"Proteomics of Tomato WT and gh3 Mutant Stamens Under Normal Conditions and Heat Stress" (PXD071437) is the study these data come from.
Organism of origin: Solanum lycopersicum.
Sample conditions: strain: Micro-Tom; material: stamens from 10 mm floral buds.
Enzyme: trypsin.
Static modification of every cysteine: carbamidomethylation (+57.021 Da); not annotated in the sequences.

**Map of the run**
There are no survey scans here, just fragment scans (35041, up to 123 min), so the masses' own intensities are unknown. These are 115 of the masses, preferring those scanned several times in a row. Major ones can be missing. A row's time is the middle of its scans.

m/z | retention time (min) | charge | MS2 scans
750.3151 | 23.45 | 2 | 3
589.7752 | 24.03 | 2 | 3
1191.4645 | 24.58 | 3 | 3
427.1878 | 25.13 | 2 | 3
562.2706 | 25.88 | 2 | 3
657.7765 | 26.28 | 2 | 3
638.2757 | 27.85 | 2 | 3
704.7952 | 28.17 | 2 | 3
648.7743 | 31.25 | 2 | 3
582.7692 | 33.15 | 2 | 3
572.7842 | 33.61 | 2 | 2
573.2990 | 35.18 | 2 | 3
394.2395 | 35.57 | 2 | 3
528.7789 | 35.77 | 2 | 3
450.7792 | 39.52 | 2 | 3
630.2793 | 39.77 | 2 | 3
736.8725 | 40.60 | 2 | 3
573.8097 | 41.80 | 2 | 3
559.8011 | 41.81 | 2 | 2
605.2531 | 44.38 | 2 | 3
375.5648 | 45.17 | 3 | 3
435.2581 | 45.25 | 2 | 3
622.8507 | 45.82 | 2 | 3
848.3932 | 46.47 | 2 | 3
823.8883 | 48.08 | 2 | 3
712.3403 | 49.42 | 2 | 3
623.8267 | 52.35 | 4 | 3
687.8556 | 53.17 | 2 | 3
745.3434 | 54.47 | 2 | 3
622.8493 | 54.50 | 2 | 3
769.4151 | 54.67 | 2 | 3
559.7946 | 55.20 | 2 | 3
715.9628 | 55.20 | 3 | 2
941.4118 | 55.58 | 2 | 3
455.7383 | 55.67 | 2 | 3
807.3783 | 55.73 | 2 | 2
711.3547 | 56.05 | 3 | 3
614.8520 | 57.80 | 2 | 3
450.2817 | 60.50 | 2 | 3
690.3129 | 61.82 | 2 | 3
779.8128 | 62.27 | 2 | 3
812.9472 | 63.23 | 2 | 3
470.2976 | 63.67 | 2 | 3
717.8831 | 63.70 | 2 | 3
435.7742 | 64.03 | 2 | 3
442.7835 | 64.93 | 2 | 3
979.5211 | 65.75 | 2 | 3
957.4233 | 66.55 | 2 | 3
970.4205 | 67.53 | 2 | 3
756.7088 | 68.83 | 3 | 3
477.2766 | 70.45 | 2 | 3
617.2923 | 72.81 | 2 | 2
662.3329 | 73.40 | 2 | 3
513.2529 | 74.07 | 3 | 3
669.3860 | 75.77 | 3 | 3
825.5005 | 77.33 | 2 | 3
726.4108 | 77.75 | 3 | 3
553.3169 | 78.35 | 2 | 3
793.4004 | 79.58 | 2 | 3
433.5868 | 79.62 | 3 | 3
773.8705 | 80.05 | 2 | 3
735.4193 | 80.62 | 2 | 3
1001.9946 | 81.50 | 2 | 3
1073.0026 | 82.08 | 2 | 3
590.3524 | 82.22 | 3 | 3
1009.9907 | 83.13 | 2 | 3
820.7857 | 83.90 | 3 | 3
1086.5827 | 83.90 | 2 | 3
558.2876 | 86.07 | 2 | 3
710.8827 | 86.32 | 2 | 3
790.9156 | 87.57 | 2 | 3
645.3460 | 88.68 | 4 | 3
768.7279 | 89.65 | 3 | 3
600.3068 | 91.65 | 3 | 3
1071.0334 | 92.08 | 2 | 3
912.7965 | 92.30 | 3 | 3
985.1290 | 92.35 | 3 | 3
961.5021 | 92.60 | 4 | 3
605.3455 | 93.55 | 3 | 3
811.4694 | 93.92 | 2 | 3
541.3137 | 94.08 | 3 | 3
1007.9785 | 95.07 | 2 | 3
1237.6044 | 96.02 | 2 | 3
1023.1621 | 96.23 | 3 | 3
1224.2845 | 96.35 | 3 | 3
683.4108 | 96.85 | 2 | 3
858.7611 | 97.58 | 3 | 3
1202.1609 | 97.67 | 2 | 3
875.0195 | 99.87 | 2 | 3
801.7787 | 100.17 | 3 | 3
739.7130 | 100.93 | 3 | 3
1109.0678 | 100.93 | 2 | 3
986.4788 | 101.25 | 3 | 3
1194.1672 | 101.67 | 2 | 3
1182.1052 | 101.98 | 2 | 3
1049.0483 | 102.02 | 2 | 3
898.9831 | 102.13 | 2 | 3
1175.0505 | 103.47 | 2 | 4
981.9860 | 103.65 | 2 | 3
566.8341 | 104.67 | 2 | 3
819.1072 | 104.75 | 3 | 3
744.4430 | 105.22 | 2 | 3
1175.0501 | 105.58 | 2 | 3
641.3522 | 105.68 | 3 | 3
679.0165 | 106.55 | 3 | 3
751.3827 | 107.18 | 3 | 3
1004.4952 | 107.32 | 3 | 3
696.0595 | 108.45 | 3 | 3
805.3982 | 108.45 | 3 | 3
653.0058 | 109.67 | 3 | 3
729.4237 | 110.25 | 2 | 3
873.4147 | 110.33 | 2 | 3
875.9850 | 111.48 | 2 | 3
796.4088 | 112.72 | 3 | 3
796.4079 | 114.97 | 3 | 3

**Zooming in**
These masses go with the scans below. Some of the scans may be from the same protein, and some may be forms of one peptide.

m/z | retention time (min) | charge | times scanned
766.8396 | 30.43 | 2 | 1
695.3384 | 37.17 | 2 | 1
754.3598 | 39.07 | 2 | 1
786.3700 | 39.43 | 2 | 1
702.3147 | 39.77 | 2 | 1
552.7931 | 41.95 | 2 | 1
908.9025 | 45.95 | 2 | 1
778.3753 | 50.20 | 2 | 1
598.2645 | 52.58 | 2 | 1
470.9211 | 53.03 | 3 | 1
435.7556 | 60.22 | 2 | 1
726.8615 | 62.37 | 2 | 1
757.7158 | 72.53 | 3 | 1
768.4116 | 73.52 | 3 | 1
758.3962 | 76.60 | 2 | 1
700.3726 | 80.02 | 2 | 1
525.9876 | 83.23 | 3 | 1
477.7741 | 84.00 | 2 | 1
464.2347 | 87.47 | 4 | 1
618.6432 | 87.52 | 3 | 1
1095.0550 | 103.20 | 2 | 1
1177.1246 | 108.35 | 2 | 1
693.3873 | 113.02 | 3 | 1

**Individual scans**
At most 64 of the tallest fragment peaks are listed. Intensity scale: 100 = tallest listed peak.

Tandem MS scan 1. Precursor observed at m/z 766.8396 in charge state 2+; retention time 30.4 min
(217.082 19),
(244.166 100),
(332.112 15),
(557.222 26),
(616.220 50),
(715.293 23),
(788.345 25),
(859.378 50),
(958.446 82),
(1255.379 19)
Identified fragments: 217.082 (b2), 244.166 (y2), 332.112 (b3), 557.222 (b6-H2O), 788.345 (y8), 859.378 (y9), 958.446 (y10)
Putative peptide: TDDSGVVAGDGEADPK [90%]
Protein: CDC5-like protein (cdc5, A7UP12)

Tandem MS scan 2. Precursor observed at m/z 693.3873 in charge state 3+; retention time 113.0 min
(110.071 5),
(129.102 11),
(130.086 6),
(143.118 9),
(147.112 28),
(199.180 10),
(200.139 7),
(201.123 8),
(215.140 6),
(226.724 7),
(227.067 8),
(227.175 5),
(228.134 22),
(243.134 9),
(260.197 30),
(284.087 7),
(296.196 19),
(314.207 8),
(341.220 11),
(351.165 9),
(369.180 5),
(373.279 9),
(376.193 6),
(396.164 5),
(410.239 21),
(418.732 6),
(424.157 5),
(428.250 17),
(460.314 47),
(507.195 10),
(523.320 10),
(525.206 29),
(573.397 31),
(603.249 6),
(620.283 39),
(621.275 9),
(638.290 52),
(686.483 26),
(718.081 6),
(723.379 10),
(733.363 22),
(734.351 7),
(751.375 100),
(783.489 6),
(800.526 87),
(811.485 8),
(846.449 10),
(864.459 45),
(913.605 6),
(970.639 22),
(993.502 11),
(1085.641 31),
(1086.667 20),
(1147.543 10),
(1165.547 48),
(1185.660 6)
Identified fragments: 110.071 (Imm-H), 129.102 (y1-H2O), 130.086 (y1-NH3), 147.112 (y1), 199.180 (int(IL-CO)), 200.139 (int(IN-CO)), 201.123 (int(LS)), 215.140 (int(TI)), 227.175 (int(IL)), 228.134 (int(IN)), 243.134 (int(LE)), 260.197 (y2), 296.196 (int(LLS-H2O)), 314.207 (int(LLS)), 341.220 (int(INL)), 373.279 (y3), 376.193 (b7²⁺), 396.164 (a4), 424.157 (b4), 428.250 (int(NLLS)), 460.314 (y4), 507.195 (b5-H2O), 525.206 (b5), 573.397 (y5), 620.283 (b6-H2O), 638.290 (b6), 686.483 (y6), 723.379 (a7), 733.363 (b7-H2O), 734.351 (b7-NH3), 751.375 (b7), 800.526 (y7), 846.449 (b8-H2O), 864.459 (b8), 913.605 (y8), 970.639 (y9), 993.502 (b9), 1147.543 (b11-H2O), 1165.547 (b11)
Putative peptide: DNGHTILLEDGINLLSIIK [99%]
Protein: Serine aminopeptidase S33 domain-containing protein (A0A3Q7EMS3)

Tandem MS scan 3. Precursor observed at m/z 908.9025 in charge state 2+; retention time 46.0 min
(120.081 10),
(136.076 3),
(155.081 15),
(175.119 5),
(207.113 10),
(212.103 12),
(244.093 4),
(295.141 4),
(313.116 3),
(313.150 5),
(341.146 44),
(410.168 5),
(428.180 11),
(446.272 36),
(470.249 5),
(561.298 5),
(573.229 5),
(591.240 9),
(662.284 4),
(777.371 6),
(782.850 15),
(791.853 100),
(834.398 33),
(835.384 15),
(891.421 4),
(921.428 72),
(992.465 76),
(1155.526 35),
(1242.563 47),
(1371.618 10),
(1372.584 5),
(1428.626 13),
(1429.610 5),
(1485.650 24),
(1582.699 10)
Identified fragments: 120.081 (Imm-F), 136.076 (Imm-Y), 155.081 (int(PG)), 175.119 (y1), 207.113 (a2), 212.103 (int(PGG)), 244.093 (int(GGE)), 341.146 (int(PGGE)), 428.180 (int(PGGES)), 446.272 (y4), 561.298 (y5), 591.240 (int(PGGESY)), 662.284 (b7), 777.371 (y7), 782.850 (y16-H2O²⁺), 791.853 (y16²⁺), 834.398 (y8), 921.428 (y9), 992.465 (y10), 1155.526 (y11), 1242.563 (y12), 1371.618 (y13), 1428.626 (y14), 1485.650 (y15), 1582.699 (y16)
Putative peptide: FSPGGESYASGSEDGTIR [99%]
Protein: Serine-threonine kinase receptor-associated protein (A0A3Q7FUV3)

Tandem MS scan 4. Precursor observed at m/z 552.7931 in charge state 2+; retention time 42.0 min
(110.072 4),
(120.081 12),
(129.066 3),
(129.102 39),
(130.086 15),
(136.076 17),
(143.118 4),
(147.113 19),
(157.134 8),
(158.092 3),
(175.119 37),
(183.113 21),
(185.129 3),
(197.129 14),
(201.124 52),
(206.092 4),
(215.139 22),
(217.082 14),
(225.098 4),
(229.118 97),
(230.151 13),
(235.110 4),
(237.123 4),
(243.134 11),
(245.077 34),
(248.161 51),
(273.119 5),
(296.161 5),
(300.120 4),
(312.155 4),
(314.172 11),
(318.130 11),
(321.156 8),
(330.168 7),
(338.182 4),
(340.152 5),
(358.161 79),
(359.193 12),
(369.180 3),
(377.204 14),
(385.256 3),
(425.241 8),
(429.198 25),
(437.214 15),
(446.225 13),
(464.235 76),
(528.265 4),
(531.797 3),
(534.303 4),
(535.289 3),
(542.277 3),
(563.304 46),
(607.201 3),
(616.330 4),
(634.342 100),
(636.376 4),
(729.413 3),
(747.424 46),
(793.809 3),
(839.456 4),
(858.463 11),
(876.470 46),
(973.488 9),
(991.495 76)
Identified fragments: 129.102 (y1-H2O), 130.086 (y1-NH3), 147.113 (y1), 157.134 (int(LA-CO)), 185.129 (int(LA)), 201.124 (a2), 215.139 (int(EL-CO)), 217.082 (int(SE)), 229.118 (b2), 230.151 (y2-H2O), 243.134 (int(EL)), 245.077 (int(DE)), 248.161 (y2), 296.161 (int(ELA-H2O)), 300.120 (int(SET-H2O)), 314.172 (int(ELA)), 318.130 (int(SET)), 330.168 (a3), 340.152 (b3-H2O), 358.161 (b3), 359.193 (y3-H2O), 377.204 (y3), 429.198 (int(DELA)), 446.225 (y4-H2O), 464.235 (y4), 542.277 (b5), 563.304 (y5), 616.330 (y6-H2O), 634.342 (y6), 729.413 (y7-H2O), 747.424 (y7), 858.463 (y8-H2O), 876.470 (y8), 973.488 (y9-H2O), 991.495 (y9)
Putative peptide: IDELAVSETK [99%]
Protein: Serine-threonine kinase receptor-associated protein (A0A3Q7FUV3)

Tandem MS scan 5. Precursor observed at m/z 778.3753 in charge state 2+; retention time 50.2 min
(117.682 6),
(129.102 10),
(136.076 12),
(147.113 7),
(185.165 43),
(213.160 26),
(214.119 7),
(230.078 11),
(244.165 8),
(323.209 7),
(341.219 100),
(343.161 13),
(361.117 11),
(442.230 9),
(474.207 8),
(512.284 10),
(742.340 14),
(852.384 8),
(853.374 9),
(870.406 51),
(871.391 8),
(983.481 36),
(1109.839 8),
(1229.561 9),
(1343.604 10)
Identified fragments: 129.102 (y1-H2O), 147.113 (y1), 185.165 (a2), 213.160 (b2), 230.078 (int(ND)), 244.165 (y2), 323.209 (y3-H2O), 341.219 (y3), 343.161 (int(LND)), 361.117 (int(NDM)), 442.230 (b4), 474.207 (int(LNDM)), 512.284 (y5), 742.340 (y7), 852.384 (y8-H2O), 853.374 (y8-NH3), 870.406 (y8), 983.481 (y9), 1229.561 (y11), 1343.604 (y12)
Putative peptide: VLNDMIQDDGNPPK [99%]
Protein: Uncharacterized protein (A0A3Q7FHC5)

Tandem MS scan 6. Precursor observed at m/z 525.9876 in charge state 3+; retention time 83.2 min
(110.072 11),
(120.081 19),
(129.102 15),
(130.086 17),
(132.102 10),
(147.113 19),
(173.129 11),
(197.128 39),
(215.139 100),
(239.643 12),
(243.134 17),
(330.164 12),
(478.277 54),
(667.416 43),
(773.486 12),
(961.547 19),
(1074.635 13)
Identified fragments: 129.102 (y1-H2O), 130.086 (y1-NH3), 147.113 (y1), 215.139 (a2), 239.643 (b4-H2O²⁺), 243.134 (b2), 330.164 (int(SLE)), 478.277 (b4-H2O), 667.416 (y12²⁺), 773.486 (y7), 961.547 (b9), 1074.635 (b10)
Putative peptide: ELPRPPIASLELIK [90%]
Protein: CDC5-like protein (cdc5, A7UP12)

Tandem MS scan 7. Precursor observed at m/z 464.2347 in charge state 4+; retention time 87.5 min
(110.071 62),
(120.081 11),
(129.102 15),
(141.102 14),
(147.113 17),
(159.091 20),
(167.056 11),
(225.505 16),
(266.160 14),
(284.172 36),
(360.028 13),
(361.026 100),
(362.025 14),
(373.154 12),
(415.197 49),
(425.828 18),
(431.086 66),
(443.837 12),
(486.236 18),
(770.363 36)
Identified fragments: 110.071 (Imm-H), 120.081 (Imm-F), 129.102 (y1-H2O), 147.113 (y1), 159.091 (Imm-W), 266.160 (y2-H2O), 284.172 (y2), 415.197 (b3), 486.236 (b4), 770.363 (y6)
Putative peptide: LWDALTGDVLHSFDHK [90%]
Protein: Serine-threonine kinase receptor-associated protein (A0A3Q7FUV3)

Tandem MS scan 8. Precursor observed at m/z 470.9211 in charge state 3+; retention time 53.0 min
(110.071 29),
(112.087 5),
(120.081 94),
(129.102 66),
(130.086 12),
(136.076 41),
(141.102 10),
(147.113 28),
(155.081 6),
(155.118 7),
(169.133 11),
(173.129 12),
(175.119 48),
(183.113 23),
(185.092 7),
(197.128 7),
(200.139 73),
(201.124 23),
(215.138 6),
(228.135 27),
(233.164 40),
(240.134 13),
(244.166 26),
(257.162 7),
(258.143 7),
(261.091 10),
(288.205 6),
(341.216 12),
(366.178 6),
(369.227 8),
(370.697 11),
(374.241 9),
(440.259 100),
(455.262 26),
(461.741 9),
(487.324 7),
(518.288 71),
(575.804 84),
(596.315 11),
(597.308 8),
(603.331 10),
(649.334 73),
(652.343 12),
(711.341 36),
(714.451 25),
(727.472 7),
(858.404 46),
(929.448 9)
Identified fragments: 112.087 (Imm-R-NH3), 120.081 (Imm-F), 175.119 (y1), 233.164 (a2), 369.227 (y3), 440.259 (y4), 461.741 (y8²⁺), 518.288 (y9²⁺), 575.804 (y10²⁺), 649.334 (y11²⁺), 652.343 (y6)
Putative peptide: IFDLNRPDAPPR [99%]
Protein: Serine-threonine kinase receptor-associated protein (A0A3Q7FUV3)
Probably mixed in: NINLIVQK (2+), giving 147.113 (y1), 228.135 (b2), 374.241 (y3), 455.262 (b4), 487.324 (y4), 714.451 (y6)

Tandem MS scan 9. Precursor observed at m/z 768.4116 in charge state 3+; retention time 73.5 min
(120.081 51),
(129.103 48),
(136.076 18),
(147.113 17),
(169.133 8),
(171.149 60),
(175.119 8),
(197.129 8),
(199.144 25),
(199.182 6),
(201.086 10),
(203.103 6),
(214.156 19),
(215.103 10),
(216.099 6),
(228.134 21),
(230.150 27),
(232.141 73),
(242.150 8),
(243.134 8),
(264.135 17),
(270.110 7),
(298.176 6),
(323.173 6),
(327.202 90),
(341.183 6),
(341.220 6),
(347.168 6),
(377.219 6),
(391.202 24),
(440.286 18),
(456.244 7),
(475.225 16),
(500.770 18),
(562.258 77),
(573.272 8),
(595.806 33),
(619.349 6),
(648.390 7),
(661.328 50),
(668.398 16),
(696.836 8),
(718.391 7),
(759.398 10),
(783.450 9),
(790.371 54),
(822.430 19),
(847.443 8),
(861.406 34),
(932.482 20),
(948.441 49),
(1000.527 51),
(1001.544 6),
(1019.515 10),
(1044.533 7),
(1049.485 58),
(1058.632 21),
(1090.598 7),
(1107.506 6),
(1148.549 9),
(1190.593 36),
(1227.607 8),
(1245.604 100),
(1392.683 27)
Identified fragments: 120.081 (Imm-F), 169.133 (int(PV-CO)), 171.149 (a2), 175.119 (y1), 197.129 (int(PV)), 199.144 (b2), 201.086 (int(AE)), 214.156 (int(QI-CO)), 216.099 (int(SQ)), 228.134 (int(VQ)), 230.150 (int(TK)), 232.141 (y2), 242.150 (int(QI)), 243.134 (int(LE)), 298.176 (int(PVT)), 327.202 (b3), 341.220 (int(VQI)), 347.168 (y3), 377.219 (int(TKF)), 440.286 (b4), 456.244 (int(PVTSA)), 475.225 (y4), 562.258 (y5), 661.328 (y6), 696.836 (y13²⁺), 790.371 (y7), 861.406 (y8), 932.482 (y17²⁺), 948.441 (y9), 1044.533 (y19-NH3²⁺), 1049.485 (y10), 1058.632 (b9), 1148.549 (y11), 1227.607 (y12-H2O), 1245.604 (y12), 1392.683 (y13)
Putative peptide: VVQILETKFPVTSAEVSQDGR [99%]
Protein: Serine-threonine kinase receptor-associated protein (A0A3Q7FUV3)

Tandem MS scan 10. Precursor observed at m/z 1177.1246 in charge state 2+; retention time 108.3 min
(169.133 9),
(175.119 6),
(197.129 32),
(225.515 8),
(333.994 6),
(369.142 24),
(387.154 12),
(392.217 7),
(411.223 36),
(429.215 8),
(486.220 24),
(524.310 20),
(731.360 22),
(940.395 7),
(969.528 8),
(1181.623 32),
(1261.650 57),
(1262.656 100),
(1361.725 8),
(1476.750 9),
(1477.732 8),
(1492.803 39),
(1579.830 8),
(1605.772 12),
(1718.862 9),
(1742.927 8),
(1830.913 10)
Identified fragments: 169.133 (a2), 197.129 (b2), 392.217 (y4), 411.223 (b4), 524.310 (b5), 969.528 (y9), 1181.623 (y11), 1492.803 (y14), 1579.830 (y15), 1742.927 (y16), 1830.913 (b17-H2O)
Putative peptide: PVVDLSYSPITPDGFFLISASK [90%]
Protein: Serine-threonine kinase receptor-associated protein (A0A3Q7FUV3)

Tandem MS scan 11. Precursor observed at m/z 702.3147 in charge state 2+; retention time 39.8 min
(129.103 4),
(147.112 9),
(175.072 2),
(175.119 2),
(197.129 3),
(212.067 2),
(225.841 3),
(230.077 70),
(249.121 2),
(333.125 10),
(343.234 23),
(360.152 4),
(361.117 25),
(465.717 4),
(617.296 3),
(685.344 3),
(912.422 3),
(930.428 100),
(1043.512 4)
Identified fragments: 175.119 (y1), 212.067 (b2-H2O), 230.077 (b2), 333.125 (a3), 361.117 (b3), 465.717 (y8²⁺), 617.296 (y5), 912.422 (y8-H2O), 930.428 (y8), 1043.512 (y9)
Putative peptide: DNMLPSENEAQR [90%]
Protein: Serine aminopeptidase S33 domain-containing protein (A0A3Q7EMS3)

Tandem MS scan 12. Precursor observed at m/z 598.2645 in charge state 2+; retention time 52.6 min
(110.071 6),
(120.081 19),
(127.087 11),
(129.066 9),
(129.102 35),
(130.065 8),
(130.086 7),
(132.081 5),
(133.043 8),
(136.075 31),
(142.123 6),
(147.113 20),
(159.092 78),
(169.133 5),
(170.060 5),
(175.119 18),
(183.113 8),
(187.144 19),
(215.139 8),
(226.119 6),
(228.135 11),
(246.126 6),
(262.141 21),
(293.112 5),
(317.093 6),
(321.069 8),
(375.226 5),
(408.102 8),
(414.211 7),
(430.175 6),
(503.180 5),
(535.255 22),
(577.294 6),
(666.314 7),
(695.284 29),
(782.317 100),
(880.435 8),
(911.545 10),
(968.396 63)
Identified fragments: 129.066 (b2), 129.102 (y1-H2O), 130.086 (y1-NH3), 133.043 (Imm-C(cam)), 147.113 (y1), 159.092 (Imm-W), 228.135 (b3), 262.141 (y2), 321.069 (int(CC)), 375.226 (y3), 408.102 (int(SCC)), 414.211 (b4), 535.255 (y4), 695.284 (y5), 782.317 (y6), 968.396 (y7)
Putative peptide: GAVWSCCLDK [99%]
Protein: Serine-threonine kinase receptor-associated protein (A0A3Q7FUV3)

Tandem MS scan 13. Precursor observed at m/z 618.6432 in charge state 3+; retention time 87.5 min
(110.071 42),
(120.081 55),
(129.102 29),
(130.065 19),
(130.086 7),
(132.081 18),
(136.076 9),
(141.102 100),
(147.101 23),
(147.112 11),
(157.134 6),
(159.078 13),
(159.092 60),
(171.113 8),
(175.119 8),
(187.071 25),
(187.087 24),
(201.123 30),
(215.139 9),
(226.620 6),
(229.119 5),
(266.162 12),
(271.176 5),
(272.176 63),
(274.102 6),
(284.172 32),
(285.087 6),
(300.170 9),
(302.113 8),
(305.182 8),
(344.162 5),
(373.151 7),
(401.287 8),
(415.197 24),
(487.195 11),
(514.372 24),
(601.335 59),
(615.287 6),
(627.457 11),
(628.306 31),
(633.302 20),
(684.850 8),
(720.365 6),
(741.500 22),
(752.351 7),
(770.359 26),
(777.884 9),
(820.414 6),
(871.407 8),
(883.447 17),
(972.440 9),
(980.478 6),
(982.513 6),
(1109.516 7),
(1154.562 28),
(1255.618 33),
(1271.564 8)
The same neutral mass as scan 7, in a different charge state and at about the same time. Recurring here: scan 7's b3, y1, y2 and y6.
Identified fragments: 110.071 (Imm-H), 120.081 (Imm-F), 129.102 (y1-H2O), 130.086 (y1-NH3), 147.112 (y1), 159.078 (int(TG)), 159.092 (Imm-W), 187.071 (int(DA)), 215.139 (int(LT)), 266.162 (y2-H2O), 272.176 (a2), 274.102 (int(TGD)), 284.172 (y2), 300.170 (b2), 302.113 (int(WD)), 373.151 (int(WDA)), 415.197 (b3), 487.195 (int(HSFD)), 615.287 (y5-H2O), 628.306 (y11²⁺), 633.302 (y5), 684.850 (y12²⁺), 720.365 (y13²⁺), 752.351 (y6-H2O), 770.359 (y6), 777.884 (y14²⁺), 883.447 (y7), 982.513 (y8), 1154.562 (y10), 1255.618 (y11)
Putative peptide: LWDALTGDVLHSFDHK [99%]
Protein: Serine-threonine kinase receptor-associated protein (A0A3Q7FUV3)
Probably mixed in: DIQKADQEWNIILLR (3+), giving 175.119 (y1), 229.119 (b2), 401.287 (y3), 514.372 (y4), 627.457 (y5), 741.500 (y6)

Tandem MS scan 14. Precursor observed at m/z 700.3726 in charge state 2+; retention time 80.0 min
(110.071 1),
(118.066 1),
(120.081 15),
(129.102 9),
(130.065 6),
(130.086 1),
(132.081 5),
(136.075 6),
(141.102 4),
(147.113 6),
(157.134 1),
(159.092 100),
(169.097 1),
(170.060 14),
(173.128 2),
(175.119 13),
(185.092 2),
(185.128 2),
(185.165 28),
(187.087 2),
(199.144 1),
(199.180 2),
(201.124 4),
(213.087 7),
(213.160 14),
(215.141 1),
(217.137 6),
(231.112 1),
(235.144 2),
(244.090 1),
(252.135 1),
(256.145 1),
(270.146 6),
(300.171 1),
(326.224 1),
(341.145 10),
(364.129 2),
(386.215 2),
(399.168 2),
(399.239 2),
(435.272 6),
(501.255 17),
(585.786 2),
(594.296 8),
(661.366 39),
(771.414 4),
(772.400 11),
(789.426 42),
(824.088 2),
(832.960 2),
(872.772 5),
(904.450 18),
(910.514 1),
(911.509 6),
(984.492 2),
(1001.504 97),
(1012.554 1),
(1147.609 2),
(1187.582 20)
Identified fragments: 120.081 (Imm-F), 159.092 (Imm-W), 175.119 (y1), 185.092 (int(PD-CO)), 185.165 (a2), 213.087 (int(PD)), 213.160 (b2), 300.171 (int(IW)), 341.145 (int(PDQ)), 386.215 (y6-H2O²⁺), 399.168 (int(WPD)), 399.239 (b3), 435.272 (y3), 501.255 (y8²⁺), 585.786 (y9-NH3²⁺), 594.296 (y9²⁺), 661.366 (y5), 771.414 (y6-H2O), 772.400 (y6-NH3), 789.426 (y6), 904.450 (y7), 1001.504 (y8), 1187.582 (y9)
Putative peptide: VIWPDQPEFIR [99%]
Protein: Serine aminopeptidase S33 domain-containing protein (A0A3Q7EMS3)

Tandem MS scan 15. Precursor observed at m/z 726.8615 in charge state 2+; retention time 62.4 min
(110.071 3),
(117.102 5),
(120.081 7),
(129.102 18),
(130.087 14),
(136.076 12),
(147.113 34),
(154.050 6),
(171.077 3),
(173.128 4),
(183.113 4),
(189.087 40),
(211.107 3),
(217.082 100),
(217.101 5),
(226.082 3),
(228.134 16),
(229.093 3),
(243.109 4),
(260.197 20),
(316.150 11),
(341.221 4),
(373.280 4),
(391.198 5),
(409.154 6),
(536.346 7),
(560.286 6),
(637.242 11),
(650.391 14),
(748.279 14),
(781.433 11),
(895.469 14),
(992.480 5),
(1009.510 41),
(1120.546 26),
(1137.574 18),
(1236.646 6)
Identified fragments: 129.102 (y1-H2O), 130.087 (y1-NH3), 136.076 (Imm-Y), 147.113 (y1), 189.087 (a2), 217.082 (b2), 228.134 (int(VQ)), 229.093 (int(NN)), 243.109 (int(QN)), 260.197 (y2), 316.150 (b3), 373.280 (y3), 391.198 (int(NYL)), 409.154 (int(MNY)), 536.346 (y4), 650.391 (y5), 781.433 (y6), 895.469 (y7), 992.480 (y8-NH3), 1009.510 (y8), 1120.546 (y9-NH3), 1137.574 (y9), 1236.646 (y10)
Putative peptide: SEVQNNMNYLLK [99%]
Protein: Serine aminopeptidase S33 domain-containing protein (A0A3Q7EMS3)

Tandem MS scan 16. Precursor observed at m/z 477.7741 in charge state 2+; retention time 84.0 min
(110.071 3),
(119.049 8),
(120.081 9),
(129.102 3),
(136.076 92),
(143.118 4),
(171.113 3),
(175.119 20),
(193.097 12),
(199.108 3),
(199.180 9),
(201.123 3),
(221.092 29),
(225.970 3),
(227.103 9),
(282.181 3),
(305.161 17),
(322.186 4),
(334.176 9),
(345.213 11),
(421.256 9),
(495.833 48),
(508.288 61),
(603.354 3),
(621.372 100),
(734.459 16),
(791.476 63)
Identified fragments: 120.081 (Imm-F), 136.076 (Imm-Y), 143.118 (int(GI-CO)), 171.113 (int(GI)), 175.119 (y1), 193.097 (a2), 201.123 (int(LS)), 221.092 (b2), 305.161 (y2-NH3), 322.186 (y2), 334.176 (b3), 421.256 (y3), 508.288 (y4), 621.372 (y5), 734.459 (y6), 791.476 (y7)
Putative peptide: YGILSVFR [99%]
Protein: Uncharacterized protein (A0A3Q7FHC5)

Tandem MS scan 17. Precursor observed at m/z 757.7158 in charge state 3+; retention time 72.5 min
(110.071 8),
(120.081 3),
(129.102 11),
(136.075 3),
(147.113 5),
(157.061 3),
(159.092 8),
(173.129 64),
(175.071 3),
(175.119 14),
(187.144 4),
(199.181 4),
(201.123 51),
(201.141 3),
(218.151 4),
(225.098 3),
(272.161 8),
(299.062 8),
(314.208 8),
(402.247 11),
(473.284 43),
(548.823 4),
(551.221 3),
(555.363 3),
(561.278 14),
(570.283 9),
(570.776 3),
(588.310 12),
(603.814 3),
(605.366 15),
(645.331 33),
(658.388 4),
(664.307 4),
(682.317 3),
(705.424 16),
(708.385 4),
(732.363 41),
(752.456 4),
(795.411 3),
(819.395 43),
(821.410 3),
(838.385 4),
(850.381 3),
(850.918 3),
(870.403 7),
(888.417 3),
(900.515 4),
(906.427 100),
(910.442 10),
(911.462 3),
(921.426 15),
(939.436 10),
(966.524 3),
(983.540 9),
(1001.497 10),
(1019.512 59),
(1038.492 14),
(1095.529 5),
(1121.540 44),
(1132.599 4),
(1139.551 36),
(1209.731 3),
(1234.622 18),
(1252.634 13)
Identified fragments: 110.071 (Imm-H), 157.061 (int(SS-H2O)), 159.092 (Imm-W), 173.129 (a2), 175.071 (int(SS)), 175.119 (y1), 201.123 (b2), 225.098 (int(HS)), 272.161 (b3), 314.208 (int(ILS)), 402.247 (y4), 473.284 (y5), 561.278 (b10-H2O²⁺), 570.283 (b10²⁺), 588.310 (y6), 645.331 (y7), 708.385 (b6), 732.363 (y8), 795.411 (b7), 819.395 (y9), 850.918 (y17²⁺), 888.417 (y10-H2O), 906.427 (y10), 910.442 (b8), 1001.497 (y11-H2O), 1019.512 (y11), 1038.492 (b9), 1121.540 (b10-H2O), 1132.599 (y12), 1139.551 (b10), 1234.622 (b11-H2O), 1252.634 (b11)
Putative peptide: TVAWLHSDQTILSSSGDAGGLR [99%]
Protein: Serine-threonine kinase receptor-associated protein (A0A3Q7FUV3)

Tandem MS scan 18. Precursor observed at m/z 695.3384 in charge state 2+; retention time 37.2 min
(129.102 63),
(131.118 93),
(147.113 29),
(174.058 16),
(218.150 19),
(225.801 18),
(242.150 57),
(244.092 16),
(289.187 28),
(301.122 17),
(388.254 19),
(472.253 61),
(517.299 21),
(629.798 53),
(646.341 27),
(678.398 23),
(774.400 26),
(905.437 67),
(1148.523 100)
Identified fragments: 129.102 (y1-H2O), 147.113 (y1), 218.150 (y2), 242.150 (b2), 244.092 (int(QD)), 289.187 (y3), 388.254 (y4), 517.299 (y5), 646.341 (y6), 774.400 (y7), 905.437 (y8), 1148.523 (y10)
Putative peptide: IQDQMQEEVAAK [99%]
Protein: CDC5-like protein (cdc5, A7UP12)

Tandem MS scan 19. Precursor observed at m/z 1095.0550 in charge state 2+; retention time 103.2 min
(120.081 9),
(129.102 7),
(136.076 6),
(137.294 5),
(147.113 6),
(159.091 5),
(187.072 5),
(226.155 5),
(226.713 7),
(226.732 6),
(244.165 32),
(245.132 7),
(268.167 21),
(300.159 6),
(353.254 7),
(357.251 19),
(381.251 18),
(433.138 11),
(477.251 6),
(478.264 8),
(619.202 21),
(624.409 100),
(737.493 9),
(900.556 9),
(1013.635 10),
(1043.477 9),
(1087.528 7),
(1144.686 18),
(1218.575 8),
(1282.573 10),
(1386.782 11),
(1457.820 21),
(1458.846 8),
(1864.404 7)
Identified fragments: 129.102 (y1-H2O), 136.076 (Imm-Y), 147.113 (y1), 187.072 (b2), 226.155 (y2-H2O), 244.165 (y2), 245.132 (int(ML)), 268.167 (int(IPG)), 357.251 (y3), 381.251 (int(IPGL)), 433.138 (b4), 619.202 (b6), 624.409 (y6), 737.493 (y7), 900.556 (y8), 1013.635 (y9), 1144.686 (y10), 1386.782 (y12), 1457.820 (y13)
Putative peptide: ADMDGEIANQMLYIPGLLPK [99%]
Protein: Serine aminopeptidase S33 domain-containing protein (A0A3Q7EMS3)

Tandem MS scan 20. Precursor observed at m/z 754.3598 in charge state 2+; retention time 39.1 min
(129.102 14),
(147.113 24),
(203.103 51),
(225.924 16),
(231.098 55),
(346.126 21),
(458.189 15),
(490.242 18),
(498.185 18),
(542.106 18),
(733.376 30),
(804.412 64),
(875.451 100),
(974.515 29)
Identified fragments: 129.102 (y1-H2O), 147.113 (y1), 203.103 (a2), 231.098 (b2), 346.126 (b3), 733.376 (y7), 804.412 (y8), 875.451 (y9), 974.515 (y10)
Putative peptide: TEDSTVAAGDVDVTK [99%]
Protein: CDC5-like protein (cdc5, A7UP12)

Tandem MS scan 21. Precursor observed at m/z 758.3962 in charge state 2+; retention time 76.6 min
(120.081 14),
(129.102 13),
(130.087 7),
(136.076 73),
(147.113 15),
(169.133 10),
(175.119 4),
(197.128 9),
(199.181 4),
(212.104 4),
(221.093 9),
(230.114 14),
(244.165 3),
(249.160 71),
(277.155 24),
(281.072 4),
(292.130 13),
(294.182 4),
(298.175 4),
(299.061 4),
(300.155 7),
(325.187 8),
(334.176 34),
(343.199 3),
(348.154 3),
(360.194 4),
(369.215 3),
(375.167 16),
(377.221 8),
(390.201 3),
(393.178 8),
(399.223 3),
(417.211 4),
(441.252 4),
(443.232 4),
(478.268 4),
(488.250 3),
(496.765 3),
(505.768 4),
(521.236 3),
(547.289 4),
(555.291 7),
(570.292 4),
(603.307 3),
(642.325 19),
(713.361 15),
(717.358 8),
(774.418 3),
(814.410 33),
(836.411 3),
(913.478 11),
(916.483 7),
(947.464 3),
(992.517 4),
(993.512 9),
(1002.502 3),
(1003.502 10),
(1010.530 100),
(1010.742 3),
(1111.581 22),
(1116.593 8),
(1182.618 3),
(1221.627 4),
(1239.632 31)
Identified fragments: 120.081 (Imm-F), 129.102 (y1-H2O), 130.087 (y1-NH3), 136.076 (Imm-Y), 147.113 (y1), 169.133 (int(PV-CO)), 197.128 (int(PV)), 212.104 (int(GAT-H2O)), 221.093 (int(YG)), 230.114 (int(GAT)), 249.160 (a2), 277.155 (b2), 292.130 (int(YGA)), 294.182 (y2), 298.175 (int(TPV)), 334.176 (b3), 369.215 (int(ATPV)), 393.178 (int(YGAT)), 399.223 (int(TPVT)), 441.252 (y3), 488.250 (b5-H2O), 496.765 (y9-H2O²⁺), 505.768 (y9²⁺), 547.289 (y10-H2O²⁺), 555.291 (y4), 570.292 (int(PVTASN)), 603.307 (b6), 642.325 (y5), 713.361 (y6), 814.410 (y7), 913.478 (y8), 992.517 (y9-H2O), 993.512 (y9-NH3), 1010.530 (y9), 1111.581 (y10), 1182.618 (y11), 1221.627 (y12-H2O), 1239.632 (y12)
Putative peptide: LYGATPVTASNFFK [99%]
Protein: Serine aminopeptidase S33 domain-containing protein (A0A3Q7EMS3)

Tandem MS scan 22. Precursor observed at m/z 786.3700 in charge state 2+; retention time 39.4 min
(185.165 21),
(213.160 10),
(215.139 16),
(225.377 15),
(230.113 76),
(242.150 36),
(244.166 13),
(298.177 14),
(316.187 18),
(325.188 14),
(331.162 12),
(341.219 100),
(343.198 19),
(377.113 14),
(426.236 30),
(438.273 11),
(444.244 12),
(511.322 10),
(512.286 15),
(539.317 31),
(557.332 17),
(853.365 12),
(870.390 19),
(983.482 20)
Against scan 5, this peptide measures about 15.99 Da heavier. The peaks in common include that scan's b2, y2, y3, y5, y8 and y9.
Identified fragments: 185.165 (a2), 213.160 (b2), 244.166 (y2), 341.219 (y3), 377.113 (int(NDM(ox))), 512.286 (y5), 853.365 (y8-NH3), 870.390 (y8), 983.482 (y9)
Putative peptide: VLNDM(ox)IQDDGNPPK [90%]
Protein: Uncharacterized protein (A0A3Q7FHC5)

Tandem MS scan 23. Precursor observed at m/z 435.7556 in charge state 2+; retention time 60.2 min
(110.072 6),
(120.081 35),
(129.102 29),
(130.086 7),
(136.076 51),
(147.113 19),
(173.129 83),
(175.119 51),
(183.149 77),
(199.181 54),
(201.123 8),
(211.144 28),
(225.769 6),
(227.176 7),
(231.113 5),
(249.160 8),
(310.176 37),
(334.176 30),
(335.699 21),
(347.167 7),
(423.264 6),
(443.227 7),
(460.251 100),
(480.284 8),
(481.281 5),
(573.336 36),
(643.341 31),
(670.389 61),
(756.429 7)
Identified fragments: 173.129 (a2), 175.119 (y1), 183.149 (int(IP-CO)), 199.181 (int(IL-CO)), 201.123 (b2), 211.144 (int(IP)), 227.176 (int(IL)), 335.699 (y6²⁺), 347.167 (y3), 443.227 (y4-NH3), 460.251 (y4), 573.336 (y5), 670.389 (y6)
Putative peptide: SIPILGDR [90%]
Protein: Serine aminopeptidase S33 domain-containing protein (A0A3Q7EMS3)

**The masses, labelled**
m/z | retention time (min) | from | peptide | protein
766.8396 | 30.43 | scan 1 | TDDSGVVAGDGEADPK | cdc5
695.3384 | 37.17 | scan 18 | IQDQMQEEVAAK | cdc5
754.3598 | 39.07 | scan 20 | TEDSTVAAGDVDVTK | cdc5
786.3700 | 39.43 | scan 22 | VLNDM(ox)IQDDGNPPK | Uncharacterized protein (A0A3Q7FHC5)
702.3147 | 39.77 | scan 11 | DNMLPSENEAQR | Serine aminopeptidase S33 domain-containing protein (A0A3Q7EMS3)
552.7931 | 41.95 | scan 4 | IDELAVSETK | Serine-threonine kinase receptor-associated protein (A0A3Q7FUV3)
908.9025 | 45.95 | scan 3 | FSPGGESYASGSEDGTIR | Serine-threonine kinase receptor-associated protein (A0A3Q7FUV3)
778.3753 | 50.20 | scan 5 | VLNDMIQDDGNPPK | Uncharacterized protein (A0A3Q7FHC5)
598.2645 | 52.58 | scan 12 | GAVWSCCLDK | Serine-threonine kinase receptor-associated protein (A0A3Q7FUV3)
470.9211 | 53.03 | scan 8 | IFDLNRPDAPPR | Serine-threonine kinase receptor-associated protein (A0A3Q7FUV3)
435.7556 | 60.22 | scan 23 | SIPILGDR | Serine aminopeptidase S33 domain-containing protein (A0A3Q7EMS3)
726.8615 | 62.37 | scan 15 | SEVQNNMNYLLK | Serine aminopeptidase S33 domain-containing protein (A0A3Q7EMS3)
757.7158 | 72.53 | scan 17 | TVAWLHSDQTILSSSGDAGGLR | Serine-threonine kinase receptor-associated protein (A0A3Q7FUV3)
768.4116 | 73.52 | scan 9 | VVQILETKFPVTSAEVSQDGR | Serine-threonine kinase receptor-associated protein (A0A3Q7FUV3)
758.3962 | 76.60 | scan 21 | LYGATPVTASNFFK | Serine aminopeptidase S33 domain-containing protein (A0A3Q7EMS3)
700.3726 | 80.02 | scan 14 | VIWPDQPEFIR | Serine aminopeptidase S33 domain-containing protein (A0A3Q7EMS3)
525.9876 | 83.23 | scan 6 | ELPRPPIASLELIK | cdc5
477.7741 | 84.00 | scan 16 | YGILSVFR | Uncharacterized protein (A0A3Q7FHC5)
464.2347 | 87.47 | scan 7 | LWDALTGDVLHSFDHK | Serine-threonine kinase receptor-associated protein (A0A3Q7FUV3)
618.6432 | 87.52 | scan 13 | LWDALTGDVLHSFDHK | Serine-threonine kinase receptor-associated protein (A0A3Q7FUV3)
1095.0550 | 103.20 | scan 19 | ADMDGEIANQMLYIPGLLPK | Serine aminopeptidase S33 domain-containing protein (A0A3Q7EMS3)
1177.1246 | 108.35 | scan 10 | PVVDLSYSPITPDGFFLISASK | Serine-threonine kinase receptor-associated protein (A0A3Q7FUV3)
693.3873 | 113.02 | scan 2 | DNGHTILLEDGINLLSIIK | Serine aminopeptidase S33 domain-containing protein (A0A3Q7EMS3)

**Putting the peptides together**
- Scans 1, 6, 18 and 20: 4 peptides of CDC5-like protein (cdc5, A7UP12). These scans cover residues 536-549, 800-811 and 955-985 of its 987 residues.
- Scans 2, 11, 14, 15, 19, 21 and 23: 7 peptides of Serine aminopeptidase S33 domain-containing protein (A0A3Q7EMS3). These scans cover residues 157-168, 183-201, 322-335, 363-373, 405-412, 429-448 and 485-496 of its 527 residues.
- Scans 3, 4, 7, 8, 9, 10, 12, 13 and 17: 8 peptides of Serine-threonine kinase receptor-associated protein (A0A3Q7FUV3). These scans cover residues 18-39, 62-71, 87-102, 140-151, 162-183, 192-212, 290-307 and 342-351 of its 820 residues.
- Scans 5, 16 and 22: 2 peptides of Uncharacterized protein (A0A3Q7FHC5). These scans cover residues 55-62 and 75-88 of its 126 residues.